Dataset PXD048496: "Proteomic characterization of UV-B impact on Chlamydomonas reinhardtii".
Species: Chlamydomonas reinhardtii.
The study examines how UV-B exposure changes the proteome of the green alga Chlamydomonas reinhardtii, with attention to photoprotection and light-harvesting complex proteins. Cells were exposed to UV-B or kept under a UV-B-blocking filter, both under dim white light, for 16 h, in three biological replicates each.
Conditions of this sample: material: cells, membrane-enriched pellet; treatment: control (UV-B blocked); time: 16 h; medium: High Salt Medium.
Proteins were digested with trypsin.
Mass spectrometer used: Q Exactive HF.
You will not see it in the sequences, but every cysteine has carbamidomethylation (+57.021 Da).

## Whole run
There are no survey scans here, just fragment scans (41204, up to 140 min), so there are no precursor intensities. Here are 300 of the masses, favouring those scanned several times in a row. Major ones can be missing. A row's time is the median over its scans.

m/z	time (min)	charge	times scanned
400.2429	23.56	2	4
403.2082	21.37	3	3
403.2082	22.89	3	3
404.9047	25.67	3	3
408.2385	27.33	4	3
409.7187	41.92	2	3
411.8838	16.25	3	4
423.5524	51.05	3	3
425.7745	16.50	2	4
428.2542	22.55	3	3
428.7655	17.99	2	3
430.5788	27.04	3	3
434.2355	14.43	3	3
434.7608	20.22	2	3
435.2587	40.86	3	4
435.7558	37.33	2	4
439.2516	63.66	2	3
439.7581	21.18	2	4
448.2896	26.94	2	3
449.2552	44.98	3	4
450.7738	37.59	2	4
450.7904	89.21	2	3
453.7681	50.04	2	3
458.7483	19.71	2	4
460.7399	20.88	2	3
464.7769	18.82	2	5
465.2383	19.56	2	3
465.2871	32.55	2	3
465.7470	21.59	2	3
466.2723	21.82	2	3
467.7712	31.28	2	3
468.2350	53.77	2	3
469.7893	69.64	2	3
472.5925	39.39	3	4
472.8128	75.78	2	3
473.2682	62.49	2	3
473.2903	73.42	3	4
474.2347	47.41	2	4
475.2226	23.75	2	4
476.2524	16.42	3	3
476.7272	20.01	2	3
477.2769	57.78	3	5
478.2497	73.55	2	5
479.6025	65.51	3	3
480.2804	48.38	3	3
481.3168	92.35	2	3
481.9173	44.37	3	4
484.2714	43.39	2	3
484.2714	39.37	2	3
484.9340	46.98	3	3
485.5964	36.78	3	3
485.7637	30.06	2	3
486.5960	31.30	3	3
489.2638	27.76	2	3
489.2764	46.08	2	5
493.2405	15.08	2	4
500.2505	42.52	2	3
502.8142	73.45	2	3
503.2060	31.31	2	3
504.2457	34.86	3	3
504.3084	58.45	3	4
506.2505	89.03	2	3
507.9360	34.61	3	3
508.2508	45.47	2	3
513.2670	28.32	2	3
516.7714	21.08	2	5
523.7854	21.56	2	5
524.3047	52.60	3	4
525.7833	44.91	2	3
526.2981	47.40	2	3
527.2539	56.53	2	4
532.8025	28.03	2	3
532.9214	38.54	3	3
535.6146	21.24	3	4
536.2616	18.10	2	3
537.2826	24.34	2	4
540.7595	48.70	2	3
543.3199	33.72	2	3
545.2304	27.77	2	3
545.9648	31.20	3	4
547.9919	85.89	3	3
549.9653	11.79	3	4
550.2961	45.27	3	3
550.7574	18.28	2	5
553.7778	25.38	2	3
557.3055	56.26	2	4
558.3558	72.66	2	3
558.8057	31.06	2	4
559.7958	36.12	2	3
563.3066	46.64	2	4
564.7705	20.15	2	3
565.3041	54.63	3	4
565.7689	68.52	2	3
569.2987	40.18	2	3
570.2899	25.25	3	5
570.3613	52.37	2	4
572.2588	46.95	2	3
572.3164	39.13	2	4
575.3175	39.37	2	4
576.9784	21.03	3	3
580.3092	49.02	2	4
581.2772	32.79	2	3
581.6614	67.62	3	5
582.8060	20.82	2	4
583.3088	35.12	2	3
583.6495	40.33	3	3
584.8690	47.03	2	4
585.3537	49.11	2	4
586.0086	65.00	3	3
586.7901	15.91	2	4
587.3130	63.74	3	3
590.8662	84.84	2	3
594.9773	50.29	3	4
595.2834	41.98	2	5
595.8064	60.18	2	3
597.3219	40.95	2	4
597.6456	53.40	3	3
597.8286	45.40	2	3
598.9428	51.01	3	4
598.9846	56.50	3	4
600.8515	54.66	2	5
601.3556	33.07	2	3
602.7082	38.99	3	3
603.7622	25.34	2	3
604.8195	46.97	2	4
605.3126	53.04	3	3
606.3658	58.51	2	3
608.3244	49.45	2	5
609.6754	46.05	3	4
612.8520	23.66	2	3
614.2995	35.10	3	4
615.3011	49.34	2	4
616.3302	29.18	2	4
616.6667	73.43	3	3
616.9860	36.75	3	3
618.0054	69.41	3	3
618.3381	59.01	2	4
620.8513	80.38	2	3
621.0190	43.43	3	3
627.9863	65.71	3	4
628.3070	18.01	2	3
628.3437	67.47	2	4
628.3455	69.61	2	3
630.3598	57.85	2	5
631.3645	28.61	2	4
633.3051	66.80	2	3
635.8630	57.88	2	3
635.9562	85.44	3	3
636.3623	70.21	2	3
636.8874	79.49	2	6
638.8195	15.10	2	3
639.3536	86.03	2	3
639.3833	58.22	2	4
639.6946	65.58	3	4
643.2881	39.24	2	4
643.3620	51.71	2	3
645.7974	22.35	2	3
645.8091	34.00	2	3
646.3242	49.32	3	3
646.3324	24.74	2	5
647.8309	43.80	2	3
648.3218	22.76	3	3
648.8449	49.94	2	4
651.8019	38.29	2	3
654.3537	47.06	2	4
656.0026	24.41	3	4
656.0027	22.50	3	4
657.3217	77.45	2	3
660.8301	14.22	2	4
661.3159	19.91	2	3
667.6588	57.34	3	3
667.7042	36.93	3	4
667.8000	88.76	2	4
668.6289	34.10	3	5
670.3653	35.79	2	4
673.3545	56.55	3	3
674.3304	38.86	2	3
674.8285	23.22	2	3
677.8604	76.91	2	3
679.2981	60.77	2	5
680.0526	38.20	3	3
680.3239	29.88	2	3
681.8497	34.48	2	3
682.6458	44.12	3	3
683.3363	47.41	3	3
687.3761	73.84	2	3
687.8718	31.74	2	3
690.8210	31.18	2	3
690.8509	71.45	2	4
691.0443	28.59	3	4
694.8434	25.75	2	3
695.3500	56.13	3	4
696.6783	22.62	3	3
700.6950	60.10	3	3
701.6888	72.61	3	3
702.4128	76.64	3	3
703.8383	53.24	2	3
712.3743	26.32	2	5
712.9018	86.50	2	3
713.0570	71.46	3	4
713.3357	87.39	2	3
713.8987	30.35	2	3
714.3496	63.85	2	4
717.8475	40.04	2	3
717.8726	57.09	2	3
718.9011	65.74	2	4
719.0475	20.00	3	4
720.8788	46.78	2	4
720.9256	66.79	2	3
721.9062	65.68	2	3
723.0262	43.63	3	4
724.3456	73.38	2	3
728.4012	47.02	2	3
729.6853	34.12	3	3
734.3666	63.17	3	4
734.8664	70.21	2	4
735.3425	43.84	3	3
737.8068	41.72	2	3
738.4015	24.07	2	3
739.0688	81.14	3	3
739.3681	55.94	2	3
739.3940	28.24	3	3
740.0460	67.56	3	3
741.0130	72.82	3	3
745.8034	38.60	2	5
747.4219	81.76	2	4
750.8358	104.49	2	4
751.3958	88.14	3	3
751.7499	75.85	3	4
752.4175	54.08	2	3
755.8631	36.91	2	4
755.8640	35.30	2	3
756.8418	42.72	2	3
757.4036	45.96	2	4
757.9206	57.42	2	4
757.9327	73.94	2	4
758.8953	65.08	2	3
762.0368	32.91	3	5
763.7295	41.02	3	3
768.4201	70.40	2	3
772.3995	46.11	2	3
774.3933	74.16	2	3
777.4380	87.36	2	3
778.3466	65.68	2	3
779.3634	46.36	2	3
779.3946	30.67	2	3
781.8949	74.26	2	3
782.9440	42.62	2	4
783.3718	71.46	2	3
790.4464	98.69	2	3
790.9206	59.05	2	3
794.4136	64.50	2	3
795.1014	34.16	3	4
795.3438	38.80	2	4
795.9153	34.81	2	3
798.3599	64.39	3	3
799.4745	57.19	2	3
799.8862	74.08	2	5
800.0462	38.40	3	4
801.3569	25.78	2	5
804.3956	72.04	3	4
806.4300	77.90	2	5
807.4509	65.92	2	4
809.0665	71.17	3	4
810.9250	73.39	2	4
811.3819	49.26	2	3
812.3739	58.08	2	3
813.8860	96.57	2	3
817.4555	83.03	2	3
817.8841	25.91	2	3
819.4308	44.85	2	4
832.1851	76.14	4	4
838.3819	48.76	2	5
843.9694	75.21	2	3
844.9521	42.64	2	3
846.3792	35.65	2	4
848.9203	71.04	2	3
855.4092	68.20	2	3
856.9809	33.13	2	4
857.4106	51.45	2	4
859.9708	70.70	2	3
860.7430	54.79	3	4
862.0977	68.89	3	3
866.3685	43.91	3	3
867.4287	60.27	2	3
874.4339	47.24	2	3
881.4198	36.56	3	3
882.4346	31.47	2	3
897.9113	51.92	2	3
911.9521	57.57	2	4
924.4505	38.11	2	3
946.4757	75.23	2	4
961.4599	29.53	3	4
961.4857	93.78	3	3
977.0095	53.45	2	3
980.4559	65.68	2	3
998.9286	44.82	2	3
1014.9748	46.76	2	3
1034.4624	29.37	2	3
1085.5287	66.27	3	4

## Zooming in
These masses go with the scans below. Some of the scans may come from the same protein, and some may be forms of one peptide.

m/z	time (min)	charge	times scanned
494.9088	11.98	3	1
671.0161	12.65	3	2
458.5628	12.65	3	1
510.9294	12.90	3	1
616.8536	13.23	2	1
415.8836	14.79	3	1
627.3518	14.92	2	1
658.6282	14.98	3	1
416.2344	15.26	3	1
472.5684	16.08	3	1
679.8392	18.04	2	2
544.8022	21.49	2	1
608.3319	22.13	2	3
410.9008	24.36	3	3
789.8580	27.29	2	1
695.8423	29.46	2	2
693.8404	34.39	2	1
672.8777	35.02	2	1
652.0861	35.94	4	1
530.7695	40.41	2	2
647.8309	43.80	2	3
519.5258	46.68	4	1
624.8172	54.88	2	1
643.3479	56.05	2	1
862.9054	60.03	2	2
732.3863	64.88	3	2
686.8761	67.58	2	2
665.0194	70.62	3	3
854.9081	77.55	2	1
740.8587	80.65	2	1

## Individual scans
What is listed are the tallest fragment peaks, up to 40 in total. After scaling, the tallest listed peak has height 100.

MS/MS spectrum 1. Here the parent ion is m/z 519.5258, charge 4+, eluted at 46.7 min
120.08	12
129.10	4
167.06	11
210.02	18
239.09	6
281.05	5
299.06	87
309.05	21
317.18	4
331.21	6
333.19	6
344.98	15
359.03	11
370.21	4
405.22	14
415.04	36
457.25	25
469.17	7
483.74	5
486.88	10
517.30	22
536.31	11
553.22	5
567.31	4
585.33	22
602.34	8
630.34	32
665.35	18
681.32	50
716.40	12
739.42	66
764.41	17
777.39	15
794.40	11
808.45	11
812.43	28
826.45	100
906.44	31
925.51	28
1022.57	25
Assigned peaks: y4 (457.25), y7 (739.42), y7++ (370.21), y8 (826.45), y9 (925.51), y10 (1022.57), y11++ (585.33), b3 (405.22), b5 (630.34), b6 (777.39), b7 (906.44), y8-H2O (808.45), a5 (602.34), immonium F (120.08)
Assignment: TRFPQFEFPVSPGKPGQR
Assignment confidence: 99%
Source protein: Phosphoglycerate mutase (CHLRE_06g293150v5, A0A2K3DQE1)

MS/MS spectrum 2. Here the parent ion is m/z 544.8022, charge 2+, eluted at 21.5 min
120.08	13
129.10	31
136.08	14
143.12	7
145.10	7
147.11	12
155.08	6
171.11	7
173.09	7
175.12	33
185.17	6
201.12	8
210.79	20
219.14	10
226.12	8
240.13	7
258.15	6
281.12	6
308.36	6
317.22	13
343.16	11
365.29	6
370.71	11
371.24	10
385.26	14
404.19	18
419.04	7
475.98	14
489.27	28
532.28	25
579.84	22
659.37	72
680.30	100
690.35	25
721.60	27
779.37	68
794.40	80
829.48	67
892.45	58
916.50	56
Assigned peaks: y1 (147.11), y3 (317.22), y5 (489.27), y7 (659.37), y9 (829.48), b2 (173.09), y1-H2O (129.10), b2-H2O (155.08), a2 (145.10), SGL-H2O internal (240.13), SGL internal (258.15), GLGD internal (343.16)
Assignment: ATSGLGLGDGIK
Assignment confidence: 99%
Source protein: NADH:ubiquinone oxidoreductase 13 kD-like subunit (CHLRE_03g178250v5, Q6UP30)

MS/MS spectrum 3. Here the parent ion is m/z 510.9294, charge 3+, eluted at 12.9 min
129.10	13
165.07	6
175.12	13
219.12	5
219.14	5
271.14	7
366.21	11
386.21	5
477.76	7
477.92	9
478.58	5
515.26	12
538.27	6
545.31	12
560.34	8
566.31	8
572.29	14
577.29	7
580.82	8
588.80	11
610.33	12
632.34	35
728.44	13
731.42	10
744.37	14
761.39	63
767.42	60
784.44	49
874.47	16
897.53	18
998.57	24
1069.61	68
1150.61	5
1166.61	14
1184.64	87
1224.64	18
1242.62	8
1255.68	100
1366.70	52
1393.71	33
Assigned peaks: y1 (175.12), y6 (784.44), y7 (897.53), y8 (998.57), y9 (1069.61), y10 (1184.64), y11 (1255.68), y6-NH3 (767.42), y12-NH3 (1366.70), PVEQR internal (610.33)
Assignment: M(ox)QADATLPVEQRR
Assignment confidence: 99%
Source protein: Mitochondrial substrate carrier protein (CHLRE_16g672650v5, A0A2K3CVN0)

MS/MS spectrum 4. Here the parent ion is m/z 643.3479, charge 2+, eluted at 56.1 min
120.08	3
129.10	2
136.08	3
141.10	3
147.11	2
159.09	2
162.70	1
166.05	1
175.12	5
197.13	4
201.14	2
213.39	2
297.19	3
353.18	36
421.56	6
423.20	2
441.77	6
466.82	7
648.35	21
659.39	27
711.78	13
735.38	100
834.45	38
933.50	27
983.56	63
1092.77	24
Assigned peaks: y1 (175.12), y6 (648.35), y7 (735.38), y8 (834.45), y9 (933.50), b3 (353.18), a2 (197.13), immonium F (120.08)
Assignment: (pyro)-QIQVVSPTAGFR
Assignment confidence: 90%
Source protein: 4-hydroxy-4-methyl-2-oxoglutarate aldolase (CHLRE_13g578150v5, A0A2K3D0A3)

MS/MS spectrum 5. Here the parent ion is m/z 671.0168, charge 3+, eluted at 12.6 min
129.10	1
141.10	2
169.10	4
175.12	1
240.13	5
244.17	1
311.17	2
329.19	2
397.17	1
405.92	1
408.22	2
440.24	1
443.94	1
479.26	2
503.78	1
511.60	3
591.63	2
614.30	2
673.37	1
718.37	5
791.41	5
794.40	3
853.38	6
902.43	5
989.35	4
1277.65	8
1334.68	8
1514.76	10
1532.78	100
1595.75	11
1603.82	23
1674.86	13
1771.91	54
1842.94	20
Assigned peaks: y1 (175.12), y9++ (503.78), y12 (1277.65), y13 (1334.68), y14++ (718.37), y15 (1532.78), y16 (1603.82), y17 (1674.86), y18 (1771.91), y19 (1842.94), b2 (169.10), b3 (240.13), b5 (408.22), b6 (479.26), y7-NH3 (791.41), a2 (141.10), APAA internal (311.17)
Assignment: APAPAAPTGPSSPTPGPRPER
Assignment confidence: 99%
Source protein: dihydrolipoyllysine-residue succinyltransferase (CHLRE_07g343700v5, A8ITS8)

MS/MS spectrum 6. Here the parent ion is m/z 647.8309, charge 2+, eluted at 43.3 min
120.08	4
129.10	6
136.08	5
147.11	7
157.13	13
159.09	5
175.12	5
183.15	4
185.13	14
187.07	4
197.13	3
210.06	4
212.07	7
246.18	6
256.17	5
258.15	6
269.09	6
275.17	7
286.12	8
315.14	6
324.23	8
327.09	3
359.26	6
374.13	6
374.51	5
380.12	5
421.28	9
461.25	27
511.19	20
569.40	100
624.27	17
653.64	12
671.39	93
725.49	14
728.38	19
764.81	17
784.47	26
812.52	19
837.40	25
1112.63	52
Assigned peaks: y1 (147.11), y2 (275.17), y3 (461.25), y5 (671.39), y6 (784.47), b3 (286.12), b5 (511.19), b6 (624.27), y1-H2O (129.10), y2-NH3 (258.15), b2-NH3 (212.07), b3-NH3 (269.09), b4-NH3 (380.12), LPL internal (324.23), immonium W (159.09)
Assignment: NNGQ(-nh3)NLPLWQK
Assignment confidence: 45%
Alternatives: NNGQN(-nh3)LPLWQK, 20%; another sequence or form, 35%
These differ only in where the modification sits.
Source protein: Mitochondrial substrate carrier protein (CHLRE_16g672650v5, A0A2K3CVN0), if the peptide is right

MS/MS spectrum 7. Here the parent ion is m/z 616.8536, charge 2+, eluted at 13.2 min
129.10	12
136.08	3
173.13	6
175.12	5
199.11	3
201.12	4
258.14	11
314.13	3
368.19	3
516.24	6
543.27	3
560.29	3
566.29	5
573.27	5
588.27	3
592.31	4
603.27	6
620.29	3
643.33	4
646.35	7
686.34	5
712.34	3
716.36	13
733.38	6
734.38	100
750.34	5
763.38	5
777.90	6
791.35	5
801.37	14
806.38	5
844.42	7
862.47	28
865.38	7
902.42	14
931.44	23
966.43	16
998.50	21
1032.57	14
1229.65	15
Assigned peaks: y6 (566.29), y8 (734.38), y9 (862.47), b2 (201.12), b3 (258.14), y1-H2O (129.10), a2 (173.13), PAGAA internal (368.19), immonium Y (136.08)
Assignment: SIGIKPAGAAGYK
Assignment confidence: 90%
Source protein: Pherophorin-C6 protein (Q3HTK1)

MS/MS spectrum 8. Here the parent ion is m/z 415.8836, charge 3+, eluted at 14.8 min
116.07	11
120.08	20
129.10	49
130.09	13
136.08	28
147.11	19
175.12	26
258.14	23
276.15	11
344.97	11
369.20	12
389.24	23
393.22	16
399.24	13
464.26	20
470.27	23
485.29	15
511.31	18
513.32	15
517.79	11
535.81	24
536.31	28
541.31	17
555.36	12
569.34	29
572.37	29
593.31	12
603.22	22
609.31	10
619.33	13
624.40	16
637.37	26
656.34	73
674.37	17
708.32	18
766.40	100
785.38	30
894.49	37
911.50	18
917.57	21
Assigned peaks: y1 (147.11), y2 (276.15), y3 (389.24), y4 (536.31), y5 (637.37), y6 (766.40), y7 (894.49), y1-H2O (129.10), y1-NH3 (130.09), y2-H2O (258.14), y5-H2O (619.33), immonium F (120.08), immonium Y (136.08)
Assignment: STYKETFLEK
Assignment confidence: 99%
Source protein: dihydrolipoyllysine-residue succinyltransferase (CHLRE_07g343700v5, A8ITS8)
Further peaks fit a co-eluting peptide: RLEAADEAFAR, 3+, precursor 416.88. Ions: y1 (175.12), y3 (393.22), b3 (399.24), y4 (464.26), b4 (470.27), b6 (656.34), b7 (785.38)

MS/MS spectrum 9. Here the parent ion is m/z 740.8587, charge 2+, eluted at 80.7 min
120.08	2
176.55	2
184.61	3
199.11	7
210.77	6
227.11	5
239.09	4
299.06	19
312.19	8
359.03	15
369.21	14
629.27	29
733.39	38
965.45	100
Assigned peaks: y8 (965.45), b2 (199.11), b3 (312.19), b4 (369.21), immonium F (120.08)
Assignment: (ac)-VGLGFPEWYDAGK
Assignment confidence: 40%
Alternatives: another sequence or form, 60%
Source protein: Chlorophyll a-b binding protein, chloroplastic (LhcI-7, Q75VY4), if the peptide is right

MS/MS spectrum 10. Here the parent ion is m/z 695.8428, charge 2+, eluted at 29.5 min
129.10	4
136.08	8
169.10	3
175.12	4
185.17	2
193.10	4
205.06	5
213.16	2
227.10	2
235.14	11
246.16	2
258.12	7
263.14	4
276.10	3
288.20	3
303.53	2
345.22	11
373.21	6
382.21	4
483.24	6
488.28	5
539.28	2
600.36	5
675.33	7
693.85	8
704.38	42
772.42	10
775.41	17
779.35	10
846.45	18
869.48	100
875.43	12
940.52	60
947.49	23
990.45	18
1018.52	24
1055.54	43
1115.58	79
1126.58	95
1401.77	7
Assigned peaks: y1 (175.12), y2 (288.20), y3 (345.22), y6 (704.38), y7 (775.41), y8 (846.45), y9 (947.49), y10 (1018.52), y11 (1115.58), b2 (205.06), b3 (276.10)
Assignment: GM(ox)APATAAPFN(deam)GLR
Assignment confidence: 95%
Source protein: Uncharacterized protein (CHLRE_02g079800v5, A0A2K3E0I6)

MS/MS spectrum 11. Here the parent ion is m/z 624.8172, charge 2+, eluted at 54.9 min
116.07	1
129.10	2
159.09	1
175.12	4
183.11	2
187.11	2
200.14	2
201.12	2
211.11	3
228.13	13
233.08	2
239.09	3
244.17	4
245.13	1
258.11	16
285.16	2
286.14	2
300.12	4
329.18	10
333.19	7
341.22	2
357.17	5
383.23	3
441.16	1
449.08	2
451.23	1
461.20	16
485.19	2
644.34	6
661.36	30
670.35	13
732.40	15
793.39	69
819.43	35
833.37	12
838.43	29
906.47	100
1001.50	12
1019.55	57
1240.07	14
Assigned peaks: y2 (333.19), y6 (793.39), b3 (258.11), b4 (357.17), a4 (329.18), immonium W (159.09)
Assignment: AADVVPTFDWK
Assignment confidence: 90%
Source protein: NADH:ubiquinone oxidoreductase 13 kD-like subunit (CHLRE_03g178250v5, Q6UP30)
Further peaks fit a co-eluting peptide: LNLSSAPFLER, 2+, precursor 623.84. Ions: y1 (175.12), b2 (228.13), b3 (341.22), y5 (661.36), y6 (732.40), y8 (906.47), y9 (1019.55)

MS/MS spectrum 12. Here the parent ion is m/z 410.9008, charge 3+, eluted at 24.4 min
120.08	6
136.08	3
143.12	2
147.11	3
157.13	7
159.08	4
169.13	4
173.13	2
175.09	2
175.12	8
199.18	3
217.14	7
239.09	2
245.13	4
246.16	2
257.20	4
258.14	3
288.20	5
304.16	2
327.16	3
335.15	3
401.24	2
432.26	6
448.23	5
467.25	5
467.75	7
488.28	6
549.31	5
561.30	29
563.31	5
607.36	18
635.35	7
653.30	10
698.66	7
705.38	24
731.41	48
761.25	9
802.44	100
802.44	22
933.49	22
Assigned peaks: y1 (175.12), y2 (304.16), y3 (432.26), y4 (561.30), y6 (731.41), y7 (802.44), y8 (933.49), y8++ (467.25), a2 (157.13)
Assignment: ALIMAGLEKER
Assignment confidence: 99%
Source protein: 3-oxoacyl-[acyl-carrier-protein] synthase (CHLRE_11g467723v5, A0A2K3D7U3)

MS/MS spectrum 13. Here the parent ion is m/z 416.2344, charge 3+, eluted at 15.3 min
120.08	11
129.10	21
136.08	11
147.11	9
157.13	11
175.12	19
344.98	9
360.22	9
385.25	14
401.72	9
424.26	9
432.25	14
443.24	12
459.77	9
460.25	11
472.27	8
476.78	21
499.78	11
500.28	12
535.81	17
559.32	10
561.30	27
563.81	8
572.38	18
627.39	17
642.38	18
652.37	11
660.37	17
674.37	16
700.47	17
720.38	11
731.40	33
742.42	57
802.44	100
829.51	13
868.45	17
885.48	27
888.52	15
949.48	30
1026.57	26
Compared with scan 12, the neutral mass is about 16.00 Da heavier. Shared peaks include scan 12's y1, y3, y4, y6 and y7. Moved by the same mass: that scan's y8 to 949.48.
Assigned peaks: y1 (175.12), y3 (432.25), y4 (561.30), y5 (674.37), y6 (731.40), y7 (802.44), y7++ (401.72), y8 (949.48), b9++ (472.27), y8-CH4SO (885.48), a2 (157.13)
Assignment: ALIM(ox)AGLEKER
Assignment confidence: 99%
Source protein: 3-oxoacyl-[acyl-carrier-protein] synthase (CHLRE_11g467723v5, A0A2K3D7U3)

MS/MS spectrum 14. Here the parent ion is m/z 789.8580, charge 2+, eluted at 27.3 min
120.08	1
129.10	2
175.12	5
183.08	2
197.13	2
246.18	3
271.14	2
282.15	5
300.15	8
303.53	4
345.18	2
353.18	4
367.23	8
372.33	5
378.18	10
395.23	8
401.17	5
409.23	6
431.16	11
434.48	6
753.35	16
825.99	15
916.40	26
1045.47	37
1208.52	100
Assigned peaks: y1 (175.12), y3 (409.23), y6 (753.35), y7 (916.40), y8 (1045.47), y9 (1208.52), b3 (300.15), b2-H2O (183.08), b3-H2O (282.15), b4-H2O (353.18), immonium F (120.08)
Assignment: EAVAYEYNTEFSR
Assignment confidence: 99%
Source protein: R-SNARE protein, VAMP71-family (CHLRE_06g278172v5, A0A2K3DP36)

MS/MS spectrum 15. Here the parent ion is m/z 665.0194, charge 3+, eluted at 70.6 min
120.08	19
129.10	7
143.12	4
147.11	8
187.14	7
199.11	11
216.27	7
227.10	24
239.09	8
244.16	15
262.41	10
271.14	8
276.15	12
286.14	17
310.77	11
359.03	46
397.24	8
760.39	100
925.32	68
Assigned peaks: y1 (147.11), y2 (276.15), b14++ (760.39), a2 (129.10), immonium F (120.08)
Assignment: VGLGFPEWYDAGKVVVEK
Assignment confidence: 60%
Alternatives: another sequence or form, 40%
Source protein: Chlorophyll a-b binding protein, chloroplastic (LhcI-7, Q75VY4), if the peptide is right

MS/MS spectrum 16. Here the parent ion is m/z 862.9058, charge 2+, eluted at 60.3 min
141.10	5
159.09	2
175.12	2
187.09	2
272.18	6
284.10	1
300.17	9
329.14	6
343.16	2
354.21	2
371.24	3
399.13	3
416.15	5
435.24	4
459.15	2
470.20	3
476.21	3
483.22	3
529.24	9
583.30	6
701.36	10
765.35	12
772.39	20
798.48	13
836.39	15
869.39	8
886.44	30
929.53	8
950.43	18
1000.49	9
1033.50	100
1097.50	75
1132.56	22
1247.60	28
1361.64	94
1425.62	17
Assigned peaks: y1 (175.12), y3 (435.24), y6 (765.35), y7 (836.39), y8 (950.43), y9 (1097.50), y12 (1425.62), b2 (300.17), b4 (529.24), y3-CH4SO (371.24), y6-CH4SO (701.36), y7-CH4SO (772.39), y8-CH4SO (886.44), y9-CH4SO (1033.50), y11-CH4SO (1247.60), y12-CH4SO (1361.64), a2 (272.18), NDV internal (329.14), WND internal (416.15), NDVF internal (476.21), immonium W (159.09)
Assignment: LWNDVFNASQDM(ox)LR
Assignment confidence: 99%
Source protein: Malate synthase (MS1, Q6X898)

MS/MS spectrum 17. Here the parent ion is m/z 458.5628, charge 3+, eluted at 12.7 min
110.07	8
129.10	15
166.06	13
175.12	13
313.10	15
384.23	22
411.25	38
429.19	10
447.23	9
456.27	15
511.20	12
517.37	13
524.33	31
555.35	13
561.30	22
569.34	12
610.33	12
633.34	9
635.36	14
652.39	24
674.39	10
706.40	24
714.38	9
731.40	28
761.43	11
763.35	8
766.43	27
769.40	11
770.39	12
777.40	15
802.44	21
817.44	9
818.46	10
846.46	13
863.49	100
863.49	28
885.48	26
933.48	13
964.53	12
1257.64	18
Assigned peaks: y1 (175.12), y3 (411.25), y4 (524.33), y5 (652.39), y6 (766.43), y7 (863.49), y8 (964.53), b1 (166.06), b2 (313.10), b4 (511.20), y5-NH3 (635.36), y7-NH3 (846.46), immonium H (110.07)
Assignment: (fo)-HM(ox)PTPNQLHVR
Assignment confidence: 90%
Source protein: Malate synthase (MS1, Q6X898)

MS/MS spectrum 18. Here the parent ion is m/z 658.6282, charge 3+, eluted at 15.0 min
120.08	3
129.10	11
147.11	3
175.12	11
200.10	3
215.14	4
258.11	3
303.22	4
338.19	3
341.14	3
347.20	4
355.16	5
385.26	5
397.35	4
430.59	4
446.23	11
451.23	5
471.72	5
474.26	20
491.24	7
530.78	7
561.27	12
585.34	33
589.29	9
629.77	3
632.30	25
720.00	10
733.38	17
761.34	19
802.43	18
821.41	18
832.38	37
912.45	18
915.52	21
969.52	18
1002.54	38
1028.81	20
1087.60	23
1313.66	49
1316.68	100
Assigned peaks: y1 (175.12), y4 (446.23), y5 (561.27), y6 (632.30), y7 (761.34), y8 (832.38)
Assignment: TGGPAAAEQTEEAEADAAER
Assignment confidence: 90%
Source protein: Uncharacterized protein (CHLRE_10g442000v5, A0A2K3DAK5)

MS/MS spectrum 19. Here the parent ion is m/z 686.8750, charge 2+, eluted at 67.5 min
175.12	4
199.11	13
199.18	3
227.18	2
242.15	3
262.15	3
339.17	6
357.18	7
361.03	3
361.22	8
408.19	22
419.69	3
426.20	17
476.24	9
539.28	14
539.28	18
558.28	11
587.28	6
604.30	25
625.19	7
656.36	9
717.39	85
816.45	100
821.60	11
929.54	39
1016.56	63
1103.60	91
Assigned peaks: y1 (175.12), y2 (262.15), y3 (361.22), y4 (476.24), y5 (604.30), y6 (717.39), y7 (816.45), y8 (929.54), y9 (1016.56), y10 (1103.60), b2 (199.11), b4 (357.18), b7 (656.36), y5-NH3 (587.28), b4-H2O (339.17), b5-H2O (426.20), b6-H2O (539.28), a3 (242.15)
Assignment: (fo)-VAASSLVLQDVSR
Assignment confidence: 90%
Source protein: Mitochondrial NADH:ubiquinone oxidoreductase 19 kDa subunit (CHLRE_09g416150v5, Q6QAY3)

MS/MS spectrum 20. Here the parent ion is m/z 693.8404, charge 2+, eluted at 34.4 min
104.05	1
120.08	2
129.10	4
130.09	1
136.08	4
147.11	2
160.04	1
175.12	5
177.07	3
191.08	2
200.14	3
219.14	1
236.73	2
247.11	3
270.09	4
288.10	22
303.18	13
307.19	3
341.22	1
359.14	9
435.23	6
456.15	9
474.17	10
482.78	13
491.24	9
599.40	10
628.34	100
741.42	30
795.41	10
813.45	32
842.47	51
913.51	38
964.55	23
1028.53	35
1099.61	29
Assigned peaks: y1 (175.12), y2 (303.18), y5 (628.34), y6 (741.42), y7 (842.47), y8 (913.51), y9 (1028.53), b1 (160.04), b2 (288.10), b3 (359.14), b4 (474.17), b2-H2O (270.09), b4-H2O (456.15), immonium M (104.05)
Assignment: (fo)-MQADATLPVEQR
Assignment confidence: 85%
Alternatives: another sequence or form, 15%
Source protein: Mitochondrial substrate carrier protein (CHLRE_16g672650v5, A0A2K3CVN0)

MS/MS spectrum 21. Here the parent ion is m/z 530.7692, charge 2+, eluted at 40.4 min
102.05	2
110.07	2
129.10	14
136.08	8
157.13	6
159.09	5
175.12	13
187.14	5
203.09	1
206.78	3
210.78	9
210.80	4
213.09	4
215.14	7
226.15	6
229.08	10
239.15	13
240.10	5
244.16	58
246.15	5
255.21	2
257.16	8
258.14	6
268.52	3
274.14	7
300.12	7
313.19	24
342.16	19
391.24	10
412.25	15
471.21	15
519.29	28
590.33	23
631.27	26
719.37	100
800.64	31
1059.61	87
Assigned peaks: y2 (244.16), y3 (391.24), y5 (519.29), y6 (590.33), y7 (719.37), b2 (229.08), b3 (342.16), b4 (471.21), y1-H2O (129.10), y2-H2O (226.15), immonium E (102.05)
Assignment: (fo)-EAIEAAGFPK
Assignment confidence: 90%
Source protein: Mitochondrial substrate carrier protein (CHLRE_16g672650v5, A0A2K3CVN0)

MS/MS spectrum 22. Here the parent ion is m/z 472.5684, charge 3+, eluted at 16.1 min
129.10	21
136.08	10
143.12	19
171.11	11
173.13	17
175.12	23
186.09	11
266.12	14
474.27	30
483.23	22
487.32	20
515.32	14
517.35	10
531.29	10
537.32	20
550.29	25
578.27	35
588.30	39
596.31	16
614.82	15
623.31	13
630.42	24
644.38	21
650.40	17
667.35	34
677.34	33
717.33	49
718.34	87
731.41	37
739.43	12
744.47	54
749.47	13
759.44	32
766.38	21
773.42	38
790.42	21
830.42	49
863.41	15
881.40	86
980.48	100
Assigned peaks: y1 (175.12), y4 (550.29), y6 (766.38), y7 (881.40), y8 (980.48), b2 (171.11), a2 (143.12), AGH internal (266.12)
Assignment: AVAGHVDTDFVER
Assignment confidence: 99%
Source protein: Uncharacterized protein (CHLRE_17g721250v5, A0A2K3CQB1)

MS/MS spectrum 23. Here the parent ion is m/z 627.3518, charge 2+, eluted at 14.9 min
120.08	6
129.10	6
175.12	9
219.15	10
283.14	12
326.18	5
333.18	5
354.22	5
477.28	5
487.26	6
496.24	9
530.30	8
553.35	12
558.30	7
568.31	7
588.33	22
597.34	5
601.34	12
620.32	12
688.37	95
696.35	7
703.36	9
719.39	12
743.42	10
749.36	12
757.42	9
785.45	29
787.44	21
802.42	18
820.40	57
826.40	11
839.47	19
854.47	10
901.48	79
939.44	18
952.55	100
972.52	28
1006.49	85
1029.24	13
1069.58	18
Assigned peaks: y1 (175.12), y5 (530.30), y6 (601.34), y7 (688.37), y8 (787.44), y9 (901.48), y10 (972.52), y11 (1069.58), PAN internal (283.14)
Assignment: LAPANVSAAAVNR
Assignment confidence: 99%
Source protein: Uncharacterized protein (CHLRE_11g477100v5, A0A2K3D8F0)

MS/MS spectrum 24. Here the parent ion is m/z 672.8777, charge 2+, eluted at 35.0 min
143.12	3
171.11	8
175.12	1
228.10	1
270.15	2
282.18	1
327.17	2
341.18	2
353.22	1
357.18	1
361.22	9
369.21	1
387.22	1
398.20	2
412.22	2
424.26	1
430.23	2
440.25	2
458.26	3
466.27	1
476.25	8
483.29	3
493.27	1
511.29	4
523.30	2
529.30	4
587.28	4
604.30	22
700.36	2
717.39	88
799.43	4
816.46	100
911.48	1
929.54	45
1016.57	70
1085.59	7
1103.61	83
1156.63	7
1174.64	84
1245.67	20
Compared with scan 19, this peptide measures about 27.99 Da lighter. The peaks in common include scan 19's y3, y4, y5, y6, y7, y8, y9 and y10. Shifted by that mass: that scan's b2 to 171.11.
Assigned peaks: y1 (175.12), y3 (361.22), y4 (476.25), y5 (604.30), y6 (717.39), y7 (816.46), y8 (929.54), y9 (1016.57), y10 (1103.61), y11 (1174.64), y12 (1245.67), b2 (171.11), b6 (529.30), y5-NH3 (587.28), y6-NH3 (700.36), y7-NH3 (799.43), y10-H2O (1085.59), y11-H2O (1156.63), b5-H2O (398.20), b6-H2O (511.29), a2 (143.12), LQD internal (357.18), SSLV internal (387.22)
Assignment: VAASSLVLQDVSR
Assignment confidence: 99%
Source protein: Mitochondrial NADH:ubiquinone oxidoreductase 19 kDa subunit (CHLRE_09g416150v5, Q6QAY3)

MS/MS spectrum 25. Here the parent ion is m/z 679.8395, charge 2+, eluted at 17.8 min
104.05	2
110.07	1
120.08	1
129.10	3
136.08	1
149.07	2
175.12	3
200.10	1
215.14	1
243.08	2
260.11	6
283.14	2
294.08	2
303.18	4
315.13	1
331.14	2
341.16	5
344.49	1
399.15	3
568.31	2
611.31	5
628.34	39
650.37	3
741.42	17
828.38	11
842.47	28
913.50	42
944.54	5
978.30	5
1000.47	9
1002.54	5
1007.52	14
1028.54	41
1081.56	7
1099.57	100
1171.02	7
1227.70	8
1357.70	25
Relative to scan 20, the neutral mass is about 28.00 Da lighter. Recurring here: that scan's y1, y2, y5, y6, y7, y8 and y9. Shifted by that mass: scan 20's b2 to 260.11, b3 to 331.14.
Assigned peaks: y1 (175.12), y2 (303.18), y5 (628.34), y6 (741.42), y7 (842.47), y8 (913.50), y9 (1028.54), y10 (1099.57), b2 (260.11), b3 (331.14), b8 (828.38), y5-NH3 (611.31), y10-H2O (1081.56), b2-NH3 (243.08), QA internal (200.10), TL internal (215.14), QAD internal (315.13), immonium M (104.05)
Assignment: MQADATLPVEQR
Assignment confidence: 99%
Source protein: Mitochondrial substrate carrier protein (CHLRE_16g672650v5, A0A2K3CVN0)

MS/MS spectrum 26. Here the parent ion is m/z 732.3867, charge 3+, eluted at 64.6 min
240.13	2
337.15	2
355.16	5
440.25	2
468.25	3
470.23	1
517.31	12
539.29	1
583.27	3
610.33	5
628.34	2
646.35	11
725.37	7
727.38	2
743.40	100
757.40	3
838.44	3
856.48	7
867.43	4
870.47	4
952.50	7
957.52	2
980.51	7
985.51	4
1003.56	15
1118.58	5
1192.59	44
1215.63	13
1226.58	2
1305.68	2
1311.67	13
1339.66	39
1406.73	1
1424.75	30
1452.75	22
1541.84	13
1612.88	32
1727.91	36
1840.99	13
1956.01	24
Assigned peaks: y5 (517.31), y6 (646.35), y7 (743.40), y8 (856.48), y9 (1003.56), y10 (1118.58), y11 (1215.63), y14 (1541.84), y15 (1612.88), y16 (1727.91), y17 (1840.99), y18 (1956.01), b2 (240.13), b3 (355.16), b4 (468.25), b5 (583.27), b8 (867.43), b9 (980.51), b10++ (539.29), b11 (1192.59), b12 (1339.66), b13 (1452.75), y6-H2O (628.34), b3-H2O (337.15), a4 (440.25), a12 (1311.67), a13 (1424.75)
Assignment: (pyro)-QKDLDAGRLPDFLPETAAVR
Assignment confidence: 99%
Source protein: Malate synthase (MS1, Q6X898)

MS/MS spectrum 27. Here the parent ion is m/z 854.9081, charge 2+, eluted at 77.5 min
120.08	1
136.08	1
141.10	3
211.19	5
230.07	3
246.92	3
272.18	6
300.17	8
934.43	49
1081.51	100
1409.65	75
Relative to scan 16, this peptide measures about 16.00 Da lighter. Shared peaks include that scan's b2. Moved by the same mass: that scan's y8 to 934.43, y9 to 1081.51, y12 to 1409.65.
Assigned peaks: y8 (934.43), y9 (1081.51), y12 (1409.65), b2 (300.17), a2 (272.18), ND internal (230.07), immonium F (120.08)
Assignment: LWNDVFNASQDMLR
Assignment confidence: 60%
Alternatives: another sequence or form, 40%
Source protein: Malate synthase (MS1, Q6X898), if the peptide is right

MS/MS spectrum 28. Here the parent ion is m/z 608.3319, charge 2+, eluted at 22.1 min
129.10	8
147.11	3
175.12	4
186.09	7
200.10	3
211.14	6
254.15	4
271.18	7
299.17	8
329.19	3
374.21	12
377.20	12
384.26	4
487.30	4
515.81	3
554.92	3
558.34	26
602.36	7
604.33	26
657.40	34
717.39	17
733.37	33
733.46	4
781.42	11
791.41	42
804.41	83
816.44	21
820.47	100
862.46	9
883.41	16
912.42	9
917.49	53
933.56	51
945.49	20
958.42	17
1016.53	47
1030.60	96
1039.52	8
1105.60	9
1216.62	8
Assigned peaks: y1 (147.11), y3 (377.20), y6 (604.33), y7 (733.37), y8 (804.41), y9 (917.49), b3 (186.09), b4 (299.17), y1-H2O (129.10), a4 (271.18)
Assignment: GGALLAEGGITEK
Assignment confidence: 99%
Source protein: Malate synthase (MS1, Q6X898)
Further peaks fit a co-eluting peptide: GKPLYVALAQR, 2+, precursor 608.36. Ions: y1 (175.12), y4 (487.30), y5 (558.34), y6 (657.40), y7 (820.47), y8 (933.56)

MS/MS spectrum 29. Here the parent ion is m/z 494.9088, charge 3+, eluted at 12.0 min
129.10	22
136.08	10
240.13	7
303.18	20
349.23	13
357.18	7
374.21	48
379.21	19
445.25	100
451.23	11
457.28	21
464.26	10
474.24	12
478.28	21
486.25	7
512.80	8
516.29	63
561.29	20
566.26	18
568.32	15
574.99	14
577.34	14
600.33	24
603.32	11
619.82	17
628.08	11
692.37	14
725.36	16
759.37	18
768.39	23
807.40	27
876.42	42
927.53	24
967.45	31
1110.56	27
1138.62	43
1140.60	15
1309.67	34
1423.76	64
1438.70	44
Assigned peaks: y3 (303.18), y4 (374.21), y5 (445.25), y6 (516.29), b3 (379.21), b4 (478.28), b5 (577.34), b6 (692.37), b7 (807.40), HVVD internal (451.23), QHVV internal (464.26)
Assignment: LQHVVDDCAAAAGR
Assignment confidence: 99%
Source protein: Uncharacterized protein (CHLRE_14g610501v5, A0A2K3CX72)

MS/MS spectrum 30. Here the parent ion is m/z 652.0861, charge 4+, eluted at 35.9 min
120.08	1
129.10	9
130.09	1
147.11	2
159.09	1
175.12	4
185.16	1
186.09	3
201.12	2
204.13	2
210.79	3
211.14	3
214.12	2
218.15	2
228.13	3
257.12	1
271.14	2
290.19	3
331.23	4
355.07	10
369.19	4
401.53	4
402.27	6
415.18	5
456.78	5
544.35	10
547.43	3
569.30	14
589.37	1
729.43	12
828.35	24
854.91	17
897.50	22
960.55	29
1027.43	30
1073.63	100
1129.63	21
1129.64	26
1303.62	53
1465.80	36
Assigned peaks: y1 (147.11), y2 (218.15), y3 (331.23), y4 (402.27), y6 (544.35), y8 (729.43), y10 (897.50), y15 (1465.80), b9 (828.35), b11 (1027.43), b17++ (854.91), y1-NH3 (130.09), y2-NH3 (201.12), a2 (129.10), AAA internal (214.12), AAN internal (257.12), PIKDD internal (569.30)
Assignment: GVHAM(ox)GGMAAQIPIKDDPAANAAALAK
Assignment confidence: 55%
Alternatives: GVHAMGGM(ox)AAQIPIKDDPAANAAALAK, 35%
These differ only in where the modification sits.
Source protein: Malate synthase (MS1, Q6X898)

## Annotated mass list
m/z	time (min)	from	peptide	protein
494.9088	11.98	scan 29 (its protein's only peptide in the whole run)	LQHVVDDCAAAAGR	Uncharacterized protein (A0A2K3CX72) (rests on one peptide)
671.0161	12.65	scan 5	APAPAAPTGPSSPTPGPRPER	dihydrolipoyllysine-residue succinyltransferase (A8ITS8)
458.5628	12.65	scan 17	(fo)-HM(ox)PTPNQLHVR	MS1
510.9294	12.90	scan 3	M(ox)QADATLPVEQRR	Mitochondrial substrate carrier protein (A0A2K3CVN0)
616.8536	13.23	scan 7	SIGIKPAGAAGYK	Pherophorin-C6 protein (Q3HTK1)
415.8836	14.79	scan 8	STYKETFLEK	dihydrolipoyllysine-residue succinyltransferase (A8ITS8)
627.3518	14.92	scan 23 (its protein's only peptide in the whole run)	LAPANVSAAAVNR	Uncharacterized protein (A0A2K3D8F0) (rests on one peptide)
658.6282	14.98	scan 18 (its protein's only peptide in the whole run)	TGGPAAAEQTEEAEADAAER	Uncharacterized protein (A0A2K3DAK5) (rests on one peptide)
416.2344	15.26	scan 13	ALIM(ox)AGLEKER	3-oxoacyl-[acyl-carrier-protein] synthase (A0A2K3D7U3)
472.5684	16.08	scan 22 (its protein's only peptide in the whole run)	AVAGHVDTDFVER	Uncharacterized protein (A0A2K3CQB1) (rests on one peptide)
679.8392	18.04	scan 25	MQADATLPVEQR	Mitochondrial substrate carrier protein (A0A2K3CVN0)
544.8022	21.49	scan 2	ATSGLGLGDGIK	NADH:ubiquinone oxidoreductase 13 kD-like subunit (Q6UP30)
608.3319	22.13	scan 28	GGALLAEGGITEK	MS1
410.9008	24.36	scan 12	ALIMAGLEKER	3-oxoacyl-[acyl-carrier-protein] synthase (A0A2K3D7U3)
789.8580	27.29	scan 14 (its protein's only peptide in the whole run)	EAVAYEYNTEFSR	R-SNARE protein, VAMP71-family (A0A2K3DP36) (rests on one peptide)
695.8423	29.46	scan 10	GM(ox)APATAAPFN(deam)GLR	Uncharacterized protein (A0A2K3E0I6)
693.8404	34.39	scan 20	(fo)-MQADATLPVEQR	Mitochondrial substrate carrier protein (A0A2K3CVN0)
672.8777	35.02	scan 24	VAASSLVLQDVSR	Mitochondrial NADH:ubiquinone oxidoreductase 19 kDa subunit (Q6QAY3)
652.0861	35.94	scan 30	GVHAM(ox)GGMAAQIPIKDDPAANAAALAK (site uncertain)	MS1
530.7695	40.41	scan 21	(fo)-EAIEAAGFPK	Mitochondrial substrate carrier protein (A0A2K3CVN0)
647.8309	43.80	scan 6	NNGQ(-nh3)NLPLWQK (only a guess)	Mitochondrial substrate carrier protein (A0A2K3CVN0), if the peptide is right
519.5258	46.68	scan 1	TRFPQFEFPVSPGKPGQR	Phosphoglycerate mutase (A0A2K3DQE1)
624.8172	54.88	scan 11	AADVVPTFDWK	NADH:ubiquinone oxidoreductase 13 kD-like subunit (Q6UP30)
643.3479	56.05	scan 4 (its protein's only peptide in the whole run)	(pyro)-QIQVVSPTAGFR	4-hydroxy-4-methyl-2-oxoglutarate aldolase (A0A2K3D0A3) (rests on one peptide)
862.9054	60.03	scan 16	LWNDVFNASQDM(ox)LR	MS1
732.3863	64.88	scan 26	(pyro)-QKDLDAGRLPDFLPETAAVR	MS1
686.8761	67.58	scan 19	(fo)-VAASSLVLQDVSR	Mitochondrial NADH:ubiquinone oxidoreductase 19 kDa subunit (Q6QAY3)
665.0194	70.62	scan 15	VGLGFPEWYDAGKVVVEK (uncertain)	LhcI-7, if the peptide is right
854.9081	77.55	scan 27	LWNDVFNASQDMLR (uncertain)	MS1, if the peptide is right
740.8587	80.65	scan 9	(ac)-VGLGFPEWYDAGK (only a guess)	LhcI-7, if the peptide is right

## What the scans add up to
- Scans 2 and 11: 2 peptides of NADH:ubiquinone oxidoreductase 13 kD-like subunit (CHLRE_03g178250v5, Q6UP30). These scans cover residues 26-36 and 63-74 of its 154 residues.
- Scans 3, 20, 21 and 25: 3 peptides of Mitochondrial substrate carrier protein (CHLRE_16g672650v5, A0A2K3CVN0). These scans cover residues 109-121 and 169-178 of its 275 residues. Scan 6 may belong here too.
- Scans 5 and 8: 2 peptides of dihydrolipoyllysine-residue succinyltransferase (CHLRE_07g343700v5, A8ITS8). These scans cover residues 202-222 and 263-272 of its 450 residues.
- Scans 16, 17, 26, 28 and 30: 5 peptides of Malate synthase (MS1, Q6X898). These scans cover residues 53-72, 225-238, 324-350, 384-394 and 410-422 of its 546 residues. Scan 27 may belong here too.